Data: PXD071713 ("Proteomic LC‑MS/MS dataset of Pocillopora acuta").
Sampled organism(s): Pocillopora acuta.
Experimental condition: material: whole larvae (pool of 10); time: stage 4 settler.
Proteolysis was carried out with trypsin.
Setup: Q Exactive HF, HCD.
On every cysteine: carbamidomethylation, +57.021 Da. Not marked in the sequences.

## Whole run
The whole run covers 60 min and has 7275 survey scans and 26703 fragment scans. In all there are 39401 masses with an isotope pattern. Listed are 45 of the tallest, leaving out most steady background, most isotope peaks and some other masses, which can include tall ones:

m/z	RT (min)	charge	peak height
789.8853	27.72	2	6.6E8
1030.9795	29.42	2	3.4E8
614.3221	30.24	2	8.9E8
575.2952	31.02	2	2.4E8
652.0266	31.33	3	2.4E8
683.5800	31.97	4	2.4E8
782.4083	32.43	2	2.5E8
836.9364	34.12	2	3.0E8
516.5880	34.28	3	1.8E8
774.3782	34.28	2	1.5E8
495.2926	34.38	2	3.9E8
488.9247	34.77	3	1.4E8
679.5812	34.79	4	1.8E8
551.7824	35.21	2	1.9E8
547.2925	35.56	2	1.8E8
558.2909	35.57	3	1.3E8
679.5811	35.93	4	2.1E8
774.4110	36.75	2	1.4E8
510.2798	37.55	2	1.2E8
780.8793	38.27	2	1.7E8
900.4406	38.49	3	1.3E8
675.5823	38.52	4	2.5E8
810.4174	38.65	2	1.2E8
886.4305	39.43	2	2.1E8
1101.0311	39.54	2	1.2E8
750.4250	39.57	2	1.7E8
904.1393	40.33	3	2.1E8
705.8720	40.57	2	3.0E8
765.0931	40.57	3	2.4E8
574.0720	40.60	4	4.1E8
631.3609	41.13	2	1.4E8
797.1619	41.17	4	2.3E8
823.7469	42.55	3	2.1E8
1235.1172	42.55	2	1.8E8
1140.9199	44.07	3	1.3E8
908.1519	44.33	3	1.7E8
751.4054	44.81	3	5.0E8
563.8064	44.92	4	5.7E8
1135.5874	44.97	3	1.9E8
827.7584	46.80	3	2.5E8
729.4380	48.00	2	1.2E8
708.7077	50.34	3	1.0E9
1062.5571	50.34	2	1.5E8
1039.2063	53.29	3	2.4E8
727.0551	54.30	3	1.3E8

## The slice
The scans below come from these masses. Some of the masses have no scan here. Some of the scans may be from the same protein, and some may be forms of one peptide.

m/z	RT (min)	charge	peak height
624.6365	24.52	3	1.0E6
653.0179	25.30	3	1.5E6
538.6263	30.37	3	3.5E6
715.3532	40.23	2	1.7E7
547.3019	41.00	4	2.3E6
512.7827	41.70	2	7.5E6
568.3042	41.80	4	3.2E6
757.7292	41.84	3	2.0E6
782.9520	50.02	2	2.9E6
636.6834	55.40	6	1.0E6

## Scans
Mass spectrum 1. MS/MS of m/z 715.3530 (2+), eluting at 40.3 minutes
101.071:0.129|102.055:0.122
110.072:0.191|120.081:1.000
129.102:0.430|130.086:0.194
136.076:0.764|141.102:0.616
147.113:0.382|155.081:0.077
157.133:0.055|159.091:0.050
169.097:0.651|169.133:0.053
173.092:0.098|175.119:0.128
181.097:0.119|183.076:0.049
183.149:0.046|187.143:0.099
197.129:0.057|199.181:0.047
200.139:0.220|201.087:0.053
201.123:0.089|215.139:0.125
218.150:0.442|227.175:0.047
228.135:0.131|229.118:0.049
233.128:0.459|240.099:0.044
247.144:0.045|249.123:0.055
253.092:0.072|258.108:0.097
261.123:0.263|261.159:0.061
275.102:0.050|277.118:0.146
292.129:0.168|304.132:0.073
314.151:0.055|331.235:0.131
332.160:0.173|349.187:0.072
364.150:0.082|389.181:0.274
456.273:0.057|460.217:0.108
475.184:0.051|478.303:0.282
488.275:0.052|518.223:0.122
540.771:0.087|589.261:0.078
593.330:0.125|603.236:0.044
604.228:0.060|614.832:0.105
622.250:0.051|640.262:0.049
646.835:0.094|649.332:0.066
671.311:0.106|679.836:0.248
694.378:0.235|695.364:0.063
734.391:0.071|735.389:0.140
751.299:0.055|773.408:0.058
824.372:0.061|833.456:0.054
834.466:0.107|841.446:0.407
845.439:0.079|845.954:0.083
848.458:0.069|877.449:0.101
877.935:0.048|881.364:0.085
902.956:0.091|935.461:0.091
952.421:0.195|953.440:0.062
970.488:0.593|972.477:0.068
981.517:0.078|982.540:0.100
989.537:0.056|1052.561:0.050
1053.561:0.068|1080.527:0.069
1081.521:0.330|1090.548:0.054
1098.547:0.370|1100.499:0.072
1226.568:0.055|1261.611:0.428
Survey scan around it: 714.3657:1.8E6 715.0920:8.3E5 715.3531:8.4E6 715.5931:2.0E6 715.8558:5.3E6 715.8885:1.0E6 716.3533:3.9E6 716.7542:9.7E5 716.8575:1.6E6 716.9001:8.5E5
Fragment annotation:
imm. F 120.081
imm. Y 136.076
b2+ 169.097
a2+ 141.102
y8+ 970.488
PY-CO internal 233.128
y2+ 218.150
y1-H2O+ 129.102
y10+ 1261.611
y7+ 841.446
y1+ 147.113
y9+ 1098.547
y9-NH3+ 1081.521
y4+ 478.303
PYQ internal 389.181
PY internal 261.123
y11++ 679.836
y6+ 694.378
y2-H2O+ 200.139
y1-NH3+ 130.086
b3+ 332.160
YQ internal 292.129
EF internal 277.118
y3+ 331.235
imm. Q 101.071
y5+ 593.330
imm. E 102.055
PYQE internal 518.223
b4+ 460.217
QE internal 258.108
y2-NH3+ 201.123
y9-H2O++ 540.771
FTD internal 364.150
b5+ 589.261
y9-H2O+ 1080.527
FL internal 261.159
FT internal 249.123
b3-H2O+ 314.151
QE-H2O internal 240.099
Interpretation: APYQEFTDFLAK
P(correct): 99%
From: Small ribosomal subunit protein uS5 (pdam_00021718, A0A3M6TJ54, Pocillopora damicornis)

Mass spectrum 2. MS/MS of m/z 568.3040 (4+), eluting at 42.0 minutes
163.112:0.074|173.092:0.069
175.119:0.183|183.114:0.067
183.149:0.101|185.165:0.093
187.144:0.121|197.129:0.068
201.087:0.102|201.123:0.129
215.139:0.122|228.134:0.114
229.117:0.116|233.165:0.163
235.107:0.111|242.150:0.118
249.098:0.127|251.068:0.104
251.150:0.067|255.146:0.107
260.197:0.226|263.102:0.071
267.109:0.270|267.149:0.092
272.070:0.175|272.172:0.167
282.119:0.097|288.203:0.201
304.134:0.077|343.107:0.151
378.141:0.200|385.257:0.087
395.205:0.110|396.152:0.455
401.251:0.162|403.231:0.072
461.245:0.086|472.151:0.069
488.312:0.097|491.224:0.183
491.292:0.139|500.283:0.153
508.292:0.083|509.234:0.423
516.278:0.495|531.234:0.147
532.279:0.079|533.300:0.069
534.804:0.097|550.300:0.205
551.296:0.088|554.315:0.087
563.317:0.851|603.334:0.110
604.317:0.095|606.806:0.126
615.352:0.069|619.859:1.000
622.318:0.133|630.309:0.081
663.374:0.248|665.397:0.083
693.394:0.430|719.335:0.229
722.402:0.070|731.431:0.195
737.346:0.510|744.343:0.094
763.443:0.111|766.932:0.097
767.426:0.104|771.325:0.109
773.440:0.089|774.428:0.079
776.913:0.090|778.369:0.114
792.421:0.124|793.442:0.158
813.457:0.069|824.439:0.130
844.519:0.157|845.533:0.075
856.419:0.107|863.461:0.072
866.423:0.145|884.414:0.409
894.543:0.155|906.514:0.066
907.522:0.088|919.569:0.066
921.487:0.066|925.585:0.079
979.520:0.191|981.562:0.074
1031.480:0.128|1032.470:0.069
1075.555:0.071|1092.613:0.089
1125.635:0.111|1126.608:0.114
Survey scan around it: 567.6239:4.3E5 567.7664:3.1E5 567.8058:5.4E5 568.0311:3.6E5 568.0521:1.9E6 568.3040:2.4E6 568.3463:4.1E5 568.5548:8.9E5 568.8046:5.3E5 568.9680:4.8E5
Fragment annotation:
y11++ 619.859
y10++ 563.317
b6+ 737.346
b3+ 396.152
y12++ 693.394
b4+ 509.234
b7+ 884.414
b2+ 267.109
b6-H2O+ 719.335
y2+ 260.197
b3-H2O+ 378.141
y6+ 731.431
b4-H2O+ 491.224
y7+ 844.519
y8++ 491.292
b5+ 622.318
y14++ 824.439
ID-CO internal 201.123
b8+ 1031.480
b2-H2O+ 249.098
ID internal 229.117
DF-CO internal 235.107
y10+ 1125.635
y5+ 603.334
LGSH internal 395.205
a7+ 856.419
GSH internal 282.119
y13++ 766.932
y4+ 488.312
y9++ 534.804
b5-H2O+ 604.317
y10-H2O++ 554.315
y8+ 981.562
DF internal 263.102
HL internal 251.150
Interpretation: EHEIIDFFLGSHLKDEVLK with an M+1 precursor
P(correct): 99%
From: Small ribosomal subunit protein uS5 (pdam_00021718, A0A3M6TJ54, Pocillopora damicornis)

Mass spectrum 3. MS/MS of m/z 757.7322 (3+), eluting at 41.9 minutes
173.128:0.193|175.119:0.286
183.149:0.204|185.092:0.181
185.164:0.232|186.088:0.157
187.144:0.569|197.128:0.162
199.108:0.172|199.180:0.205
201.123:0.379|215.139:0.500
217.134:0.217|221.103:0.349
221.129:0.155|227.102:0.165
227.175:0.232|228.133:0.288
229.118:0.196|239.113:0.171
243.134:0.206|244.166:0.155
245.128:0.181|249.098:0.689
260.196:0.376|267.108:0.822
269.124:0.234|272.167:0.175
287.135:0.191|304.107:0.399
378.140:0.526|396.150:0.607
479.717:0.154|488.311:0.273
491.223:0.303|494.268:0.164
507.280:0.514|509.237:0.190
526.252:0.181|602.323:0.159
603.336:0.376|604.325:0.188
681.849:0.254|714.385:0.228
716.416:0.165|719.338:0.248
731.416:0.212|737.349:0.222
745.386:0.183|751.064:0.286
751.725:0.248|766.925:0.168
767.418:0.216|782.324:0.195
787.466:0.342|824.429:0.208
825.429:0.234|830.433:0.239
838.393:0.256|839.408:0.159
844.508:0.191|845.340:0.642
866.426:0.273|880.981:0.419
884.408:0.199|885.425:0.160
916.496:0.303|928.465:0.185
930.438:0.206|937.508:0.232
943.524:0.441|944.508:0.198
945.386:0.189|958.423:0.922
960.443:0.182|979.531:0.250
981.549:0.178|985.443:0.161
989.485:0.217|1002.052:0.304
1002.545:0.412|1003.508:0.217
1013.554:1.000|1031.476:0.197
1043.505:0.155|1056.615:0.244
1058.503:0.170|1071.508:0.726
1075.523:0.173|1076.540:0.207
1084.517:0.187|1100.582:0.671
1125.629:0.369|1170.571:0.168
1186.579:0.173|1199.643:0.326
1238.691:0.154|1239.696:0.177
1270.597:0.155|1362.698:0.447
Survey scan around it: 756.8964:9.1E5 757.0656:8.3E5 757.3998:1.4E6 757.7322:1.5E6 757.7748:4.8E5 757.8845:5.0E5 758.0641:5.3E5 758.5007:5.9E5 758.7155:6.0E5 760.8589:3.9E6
Fragment annotation:
b2+ 267.108
b2-H2O+ 249.098
b3+ 396.150
b3-H2O+ 378.140
y15++ 880.981
y17++ isotope 1002.545
y2+ 260.196
y5+ 603.336
y10+ 1125.629
y17++ 1002.052
b4-H2O+ 491.223
precursor-H2O+++ 751.064
y4+ 488.311
b6-H2O+ 719.338
b14-NH3++ 825.429
y16++ 937.508
b6+ 737.349
y6+ 731.416
y14++ 824.429
b7+ 884.408
b8+ 1031.476
y7+ 844.508
b4+ 509.237
y11+ isotope 1239.696
a2+ 239.113
y13++ 766.925
HLKD internal 494.268
b11-H2O+ 1270.597
y11+ 1238.691
Interpretation: EHEIIDFFLGSHLKDEVLK with an M+2 precursor
P(correct): 99%
From: Small ribosomal subunit protein uS5 (pdam_00021718, A0A3M6TJ54, Pocillopora damicornis)

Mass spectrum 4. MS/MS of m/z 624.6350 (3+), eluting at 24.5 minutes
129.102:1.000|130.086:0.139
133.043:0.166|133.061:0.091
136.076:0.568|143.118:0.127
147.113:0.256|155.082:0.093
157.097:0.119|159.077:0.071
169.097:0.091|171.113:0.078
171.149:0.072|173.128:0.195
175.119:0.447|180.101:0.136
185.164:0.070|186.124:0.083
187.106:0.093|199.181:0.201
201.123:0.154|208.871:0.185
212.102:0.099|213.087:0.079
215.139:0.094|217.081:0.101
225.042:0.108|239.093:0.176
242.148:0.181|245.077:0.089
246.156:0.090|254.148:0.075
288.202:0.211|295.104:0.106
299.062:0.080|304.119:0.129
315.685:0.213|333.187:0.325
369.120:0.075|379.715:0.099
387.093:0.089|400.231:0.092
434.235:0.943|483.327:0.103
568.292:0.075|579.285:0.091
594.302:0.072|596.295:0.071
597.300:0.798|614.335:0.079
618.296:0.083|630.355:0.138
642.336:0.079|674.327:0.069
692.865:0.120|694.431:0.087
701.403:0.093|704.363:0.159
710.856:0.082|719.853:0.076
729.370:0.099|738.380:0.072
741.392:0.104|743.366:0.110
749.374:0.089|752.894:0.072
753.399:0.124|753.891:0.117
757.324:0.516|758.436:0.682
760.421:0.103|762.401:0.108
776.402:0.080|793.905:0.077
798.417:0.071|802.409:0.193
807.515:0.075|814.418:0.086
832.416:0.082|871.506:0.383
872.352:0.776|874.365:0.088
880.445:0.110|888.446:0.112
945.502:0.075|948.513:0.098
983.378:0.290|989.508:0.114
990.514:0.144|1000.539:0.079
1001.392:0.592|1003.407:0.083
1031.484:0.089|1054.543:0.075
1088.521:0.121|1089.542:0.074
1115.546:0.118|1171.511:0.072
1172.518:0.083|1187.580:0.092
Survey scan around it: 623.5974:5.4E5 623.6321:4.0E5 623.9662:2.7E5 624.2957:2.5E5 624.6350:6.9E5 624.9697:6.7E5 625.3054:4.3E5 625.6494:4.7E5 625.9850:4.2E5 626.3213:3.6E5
Fragment annotation:
y4+ 434.235
y5+ 597.300
y7+ 872.352
b7+ 758.436
y8+ 1001.392
imm. Y 136.076
y6+ 757.324
y1+ 175.119
b8+ 871.506
y3+ 333.187
y8-H2O+ 983.378
b5++ 315.685
LQ internal 242.148
imm. C(cam) 133.043
b5+ 630.355
GI-CO internal 143.118
b7-NH3+ 741.392
b4+ 483.327
ED-CO internal 217.081
b7++ 379.715
b6+ 701.403
y5-H2O+ 579.285
y2+ 246.156
ED internal 245.077
y10+ isotope 1172.518
b9+ 1000.539
GI internal 171.113
y10+ 1171.511
SA internal 159.077
Interpretation: KLLQM[Oxidation]AGIEDCYTSAR
P(correct): 99%
From: Small ribosomal subunit protein uS5 (pdam_00021718, A0A3M6TJ54, Pocillopora damicornis)

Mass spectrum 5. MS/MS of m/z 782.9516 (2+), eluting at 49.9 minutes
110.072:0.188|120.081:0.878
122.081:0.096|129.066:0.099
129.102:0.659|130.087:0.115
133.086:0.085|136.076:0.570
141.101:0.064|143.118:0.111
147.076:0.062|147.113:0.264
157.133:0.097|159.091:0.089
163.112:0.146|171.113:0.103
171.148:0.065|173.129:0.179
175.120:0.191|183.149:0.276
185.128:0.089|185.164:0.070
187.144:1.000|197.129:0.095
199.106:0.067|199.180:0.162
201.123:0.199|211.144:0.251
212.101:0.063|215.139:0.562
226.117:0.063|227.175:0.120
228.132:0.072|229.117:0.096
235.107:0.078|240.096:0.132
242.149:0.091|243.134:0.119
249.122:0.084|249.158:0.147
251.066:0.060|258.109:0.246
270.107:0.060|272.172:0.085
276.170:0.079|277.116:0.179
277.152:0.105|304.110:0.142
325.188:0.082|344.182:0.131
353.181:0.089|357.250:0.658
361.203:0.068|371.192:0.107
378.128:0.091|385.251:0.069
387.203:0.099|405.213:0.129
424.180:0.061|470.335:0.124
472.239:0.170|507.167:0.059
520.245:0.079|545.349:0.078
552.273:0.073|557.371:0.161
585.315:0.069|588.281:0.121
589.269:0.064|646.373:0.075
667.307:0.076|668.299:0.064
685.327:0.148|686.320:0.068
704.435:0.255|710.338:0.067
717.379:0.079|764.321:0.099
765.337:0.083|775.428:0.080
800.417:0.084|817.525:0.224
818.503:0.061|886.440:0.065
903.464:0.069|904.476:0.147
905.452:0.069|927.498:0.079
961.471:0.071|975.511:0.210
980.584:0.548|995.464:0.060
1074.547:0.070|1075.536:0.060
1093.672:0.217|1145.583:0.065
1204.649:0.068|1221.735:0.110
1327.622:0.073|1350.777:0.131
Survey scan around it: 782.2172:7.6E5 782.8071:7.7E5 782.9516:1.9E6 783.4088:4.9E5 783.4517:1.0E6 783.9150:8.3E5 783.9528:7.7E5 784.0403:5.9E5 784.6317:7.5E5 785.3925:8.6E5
Fragment annotation:
a2+ 187.144
imm. F 120.081
y1-H2O+ 129.102
y3+ 357.250
imm. Y 136.076
b2+ 215.139
y8+ 980.584
LP-CO internal 183.149
y1+ 147.113
y6+ 704.435
LP internal 211.144
EQ internal 258.109
y7+ 817.525
y9+ 1093.672
SL internal 201.123
SL-CO internal 173.129
b4+ 472.239
y5+ 557.371
EQ-H2O internal 240.096
b3+ 344.182
y11+ 1350.777
QIY internal 405.213
y4+ 470.335
LE internal 243.134
y1-NH3+ 130.087
y10+ 1221.735
LEQ internal 371.192
b2-H2O+ 197.129
QI internal 242.149
LEQ-H2O internal 353.181
FS internal 235.107
b5+ 585.315
Interpretation: TLEQIYLFSLPIK
P(correct): 99%
From: Small ribosomal subunit protein uS5 (pdam_00021718, A0A3M6TJ54, Pocillopora damicornis)

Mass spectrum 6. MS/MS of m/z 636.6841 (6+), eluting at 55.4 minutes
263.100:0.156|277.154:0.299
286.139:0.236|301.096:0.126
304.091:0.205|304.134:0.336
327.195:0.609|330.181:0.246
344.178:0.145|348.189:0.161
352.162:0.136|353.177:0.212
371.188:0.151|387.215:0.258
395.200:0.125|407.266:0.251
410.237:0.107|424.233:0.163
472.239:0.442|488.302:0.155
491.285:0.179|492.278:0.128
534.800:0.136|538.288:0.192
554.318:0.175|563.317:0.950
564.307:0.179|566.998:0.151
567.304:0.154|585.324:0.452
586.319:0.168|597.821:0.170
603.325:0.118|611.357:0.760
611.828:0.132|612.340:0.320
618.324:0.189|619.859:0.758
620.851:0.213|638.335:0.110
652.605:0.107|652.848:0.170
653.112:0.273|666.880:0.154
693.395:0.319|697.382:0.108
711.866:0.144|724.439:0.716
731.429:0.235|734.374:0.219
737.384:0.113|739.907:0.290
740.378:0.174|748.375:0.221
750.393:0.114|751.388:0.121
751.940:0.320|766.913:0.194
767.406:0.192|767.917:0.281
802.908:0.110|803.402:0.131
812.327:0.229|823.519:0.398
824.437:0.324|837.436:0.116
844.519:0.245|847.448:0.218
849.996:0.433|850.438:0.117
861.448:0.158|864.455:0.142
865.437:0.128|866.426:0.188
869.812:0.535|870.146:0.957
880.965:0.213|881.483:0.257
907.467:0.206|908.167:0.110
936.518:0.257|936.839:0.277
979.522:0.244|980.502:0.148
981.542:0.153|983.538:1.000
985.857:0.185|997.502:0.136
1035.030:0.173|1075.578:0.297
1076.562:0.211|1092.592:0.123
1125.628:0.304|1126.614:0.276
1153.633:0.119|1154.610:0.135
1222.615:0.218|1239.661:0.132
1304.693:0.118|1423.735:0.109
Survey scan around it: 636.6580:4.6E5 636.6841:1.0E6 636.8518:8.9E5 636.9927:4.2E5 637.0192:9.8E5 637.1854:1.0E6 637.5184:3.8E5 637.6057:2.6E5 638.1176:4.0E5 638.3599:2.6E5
Compared with scan 5, the neutral mass is about 2250.17 Da heavier. The peaks in common include scan 5's b3+, b4+ and b5+.
Fragment annotation:
y22+++ isotope 870.146
y10++ 563.317
y11-NH3++ 611.357
y11++ 619.859
y22+++ 869.812
b5+ 585.324
b4+ 472.239
y14++ 824.437
y12++ 693.395
y10+ 1125.628
b18-H2O++ 1075.578
y24+++ 936.518
LFS-H2O internal 330.181
y7+ 844.519
y6+ 731.429
b6+ 748.375
y13++ 766.913
y8++ 491.285
y10-H2O++ 554.318
y5-NH3+ 586.319
LFS internal 348.189
y4+ 488.302
b5-H2O+ 567.304
b3+ 344.178
y9++ 534.800
KEH internal 395.200
y5+ 603.325
Interpretation: TLEQIYLFSLPIKEHEIIDFFLGSHLKDEVLK
P(correct): 99%
From: Small ribosomal subunit protein uS5 (pdam_00021718, A0A3M6TJ54, Pocillopora damicornis)
Probably mixed in: DAVGSGGPNGLCVLGFFLK (3+), giving b3+ 286.139, y3+ 407.266, y6+ 724.439, y8+ 983.538

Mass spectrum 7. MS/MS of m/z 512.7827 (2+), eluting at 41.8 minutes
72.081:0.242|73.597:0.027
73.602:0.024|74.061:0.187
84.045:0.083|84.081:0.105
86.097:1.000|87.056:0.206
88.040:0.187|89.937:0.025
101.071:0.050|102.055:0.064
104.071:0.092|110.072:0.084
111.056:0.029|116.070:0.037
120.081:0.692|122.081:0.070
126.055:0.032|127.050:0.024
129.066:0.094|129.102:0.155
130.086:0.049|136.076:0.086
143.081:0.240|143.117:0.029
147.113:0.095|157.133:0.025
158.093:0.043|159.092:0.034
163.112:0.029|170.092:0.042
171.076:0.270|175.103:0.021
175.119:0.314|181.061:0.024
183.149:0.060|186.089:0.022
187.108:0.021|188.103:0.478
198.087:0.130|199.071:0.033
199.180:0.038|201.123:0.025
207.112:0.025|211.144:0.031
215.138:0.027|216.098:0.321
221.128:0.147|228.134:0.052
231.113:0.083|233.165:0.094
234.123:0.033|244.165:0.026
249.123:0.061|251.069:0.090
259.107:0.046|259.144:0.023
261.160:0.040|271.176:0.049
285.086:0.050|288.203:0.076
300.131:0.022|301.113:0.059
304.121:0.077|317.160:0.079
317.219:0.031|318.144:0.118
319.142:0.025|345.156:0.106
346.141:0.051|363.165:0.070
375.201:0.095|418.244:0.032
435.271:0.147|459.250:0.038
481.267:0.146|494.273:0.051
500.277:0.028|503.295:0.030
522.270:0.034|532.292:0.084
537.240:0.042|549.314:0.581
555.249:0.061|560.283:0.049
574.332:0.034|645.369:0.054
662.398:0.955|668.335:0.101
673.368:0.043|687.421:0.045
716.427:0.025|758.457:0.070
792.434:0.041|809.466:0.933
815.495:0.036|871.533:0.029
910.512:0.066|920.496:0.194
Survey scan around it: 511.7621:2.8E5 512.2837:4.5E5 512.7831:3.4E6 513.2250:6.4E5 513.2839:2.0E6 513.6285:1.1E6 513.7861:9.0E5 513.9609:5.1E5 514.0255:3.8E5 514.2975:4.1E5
Fragment annotation:
imm. L/I 86.097
y5+ 662.398
y6+ 809.466
imm. F 120.081
y4+ 549.314
a2+ 188.103
b2+ 216.098
y1+ 175.119
a1+ 87.056
imm. T 74.061
TF-CO internal 221.128
y3+ 435.271
b2-H2O+ 198.087
b3-H2O+ 345.156
FLN internal 375.201
FL-CO internal 233.165
y4-NH3+ 532.292
TF-H2O internal 231.113
y2+ 288.203
b3+ 363.165
y7+ 910.512
TF internal 249.123
y5-NH3+ 645.369
LN internal 228.134
b3-NH3+ 346.141
y2-NH3+ 271.176
y1-NH3+ 158.093
y6-NH3+ 792.434
FL internal 261.160
FLNF internal 522.270
b2-NH3+ 199.071
y3-NH3+ 418.244
Interpretation: NTFLNFLR
P(correct): 99%
From: Uncharacterized protein (pdam_00011083, A0A3M6UTE9, Pocillopora damicornis)

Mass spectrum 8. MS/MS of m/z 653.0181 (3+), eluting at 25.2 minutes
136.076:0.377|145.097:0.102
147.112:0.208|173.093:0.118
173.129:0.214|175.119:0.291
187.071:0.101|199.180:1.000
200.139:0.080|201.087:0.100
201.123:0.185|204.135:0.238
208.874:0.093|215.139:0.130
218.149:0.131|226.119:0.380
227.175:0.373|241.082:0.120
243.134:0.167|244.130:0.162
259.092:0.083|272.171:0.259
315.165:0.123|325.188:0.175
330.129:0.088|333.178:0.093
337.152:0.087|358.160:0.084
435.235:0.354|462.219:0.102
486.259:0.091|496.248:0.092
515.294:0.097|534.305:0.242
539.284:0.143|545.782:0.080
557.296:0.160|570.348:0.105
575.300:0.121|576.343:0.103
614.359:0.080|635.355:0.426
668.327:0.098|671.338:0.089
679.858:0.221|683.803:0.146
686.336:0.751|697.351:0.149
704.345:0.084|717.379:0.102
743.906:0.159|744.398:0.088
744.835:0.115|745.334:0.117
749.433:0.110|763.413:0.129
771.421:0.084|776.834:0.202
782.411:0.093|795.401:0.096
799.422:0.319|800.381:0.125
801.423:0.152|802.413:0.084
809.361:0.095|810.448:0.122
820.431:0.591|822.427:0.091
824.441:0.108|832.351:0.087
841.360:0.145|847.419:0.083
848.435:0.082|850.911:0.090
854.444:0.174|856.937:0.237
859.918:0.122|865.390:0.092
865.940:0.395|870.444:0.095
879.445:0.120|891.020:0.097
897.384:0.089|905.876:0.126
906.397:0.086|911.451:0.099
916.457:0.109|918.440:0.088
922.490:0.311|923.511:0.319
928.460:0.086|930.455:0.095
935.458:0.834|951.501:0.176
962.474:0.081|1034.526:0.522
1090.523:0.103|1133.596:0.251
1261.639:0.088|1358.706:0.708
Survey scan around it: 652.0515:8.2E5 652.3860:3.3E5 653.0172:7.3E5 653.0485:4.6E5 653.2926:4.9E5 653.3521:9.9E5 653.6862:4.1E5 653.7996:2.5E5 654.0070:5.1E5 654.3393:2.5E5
Fragment annotation: none
Interpretation: none found

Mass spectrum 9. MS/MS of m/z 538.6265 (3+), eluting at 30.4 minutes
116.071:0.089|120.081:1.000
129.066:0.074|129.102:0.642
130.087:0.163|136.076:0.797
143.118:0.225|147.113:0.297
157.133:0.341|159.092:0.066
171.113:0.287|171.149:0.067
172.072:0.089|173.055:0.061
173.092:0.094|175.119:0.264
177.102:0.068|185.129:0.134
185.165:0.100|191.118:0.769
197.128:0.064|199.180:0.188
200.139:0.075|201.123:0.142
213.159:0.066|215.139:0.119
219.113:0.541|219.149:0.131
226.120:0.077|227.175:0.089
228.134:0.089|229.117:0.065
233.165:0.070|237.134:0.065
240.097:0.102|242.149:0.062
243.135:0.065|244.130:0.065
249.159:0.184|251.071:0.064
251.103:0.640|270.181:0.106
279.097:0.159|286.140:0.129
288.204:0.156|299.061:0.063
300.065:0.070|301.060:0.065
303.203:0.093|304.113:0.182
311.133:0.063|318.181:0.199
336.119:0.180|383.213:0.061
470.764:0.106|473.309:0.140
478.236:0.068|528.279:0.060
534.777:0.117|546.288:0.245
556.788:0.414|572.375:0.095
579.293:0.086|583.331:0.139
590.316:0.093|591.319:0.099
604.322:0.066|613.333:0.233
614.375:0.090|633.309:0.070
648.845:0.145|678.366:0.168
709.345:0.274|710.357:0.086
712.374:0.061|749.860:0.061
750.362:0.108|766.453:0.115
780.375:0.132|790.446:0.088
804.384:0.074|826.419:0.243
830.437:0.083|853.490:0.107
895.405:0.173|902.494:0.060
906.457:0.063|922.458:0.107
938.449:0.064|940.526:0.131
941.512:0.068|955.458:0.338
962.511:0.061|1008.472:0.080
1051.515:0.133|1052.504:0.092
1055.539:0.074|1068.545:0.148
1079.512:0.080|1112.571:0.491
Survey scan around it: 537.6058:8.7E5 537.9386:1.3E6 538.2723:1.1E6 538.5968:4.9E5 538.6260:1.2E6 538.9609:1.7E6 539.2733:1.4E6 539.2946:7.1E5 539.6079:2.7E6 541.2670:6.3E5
Fragment annotation:
imm. F 120.081
a2+ 191.118
y1-H2O+ 129.102
b2+ 219.113
y12+ 1112.571
y12++ 556.788
y1+ 147.113
y13++ 613.333
b3+ 318.181
y1-NH3+ 130.087
y14++ 648.845
y5+ 473.309
y10+ 940.526
IGD internal 286.140
y8+ 766.453
y9+ 853.490
VGL internal 270.181
y10++ 470.764
y6+ 572.375
y3+ 303.203
GLG internal 228.134
y11+ 1055.539
y13-H2O++ 604.322
AIG internal 242.149
y11++ 528.279
Interpretation: AFVAIGDSSGHVGLGVK
P(correct): 99%
From: Small ribosomal subunit protein uS5 (pdam_00021718, A0A3M6TJ54, Pocillopora damicornis)
Probably mixed in: DYGVLLENEGHTLR (3+), giving y1+ 175.119, b2+ 279.097, y2+ 288.204, b3+ 336.119, y5+ 583.331, y6+ 712.374, y7+ 826.419, y8+ 955.458, y9+ 1068.545

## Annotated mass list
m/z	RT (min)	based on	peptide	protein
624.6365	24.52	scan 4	KLLQM[Oxidation]AGIEDCYTSAR	Small ribosomal subunit protein uS5 (A0A3M6TJ54)
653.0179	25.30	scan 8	unknown	-
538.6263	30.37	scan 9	AFVAIGDSSGHVGLGVK	Small ribosomal subunit protein uS5 (A0A3M6TJ54)
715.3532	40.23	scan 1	APYQEFTDFLAK	Small ribosomal subunit protein uS5 (A0A3M6TJ54)
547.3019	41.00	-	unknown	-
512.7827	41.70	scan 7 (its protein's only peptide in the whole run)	NTFLNFLR	Uncharacterized protein (A0A3M6UTE9) (rests on one peptide)
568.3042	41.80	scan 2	EHEIIDFFLGSHLKDEVLK with an M+1 precursor	Small ribosomal subunit protein uS5 (A0A3M6TJ54)
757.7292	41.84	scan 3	EHEIIDFFLGSHLKDEVLK with an M+2 precursor	Small ribosomal subunit protein uS5 (A0A3M6TJ54)
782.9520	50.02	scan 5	TLEQIYLFSLPIK	Small ribosomal subunit protein uS5 (A0A3M6TJ54)
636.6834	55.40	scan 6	TLEQIYLFSLPIKEHEIIDFFLGSHLKDEVLK	Small ribosomal subunit protein uS5 (A0A3M6TJ54)

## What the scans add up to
- Scans 1, 2, 3, 4, 5, 6 and 9: 6 peptides of Small ribosomal subunit protein uS5 (pdam_00021718, A0A3M6TJ54, Pocillopora damicornis). These scans cover residues 62-93, 111-127, 197-212 and 249-260 of its 276 residues.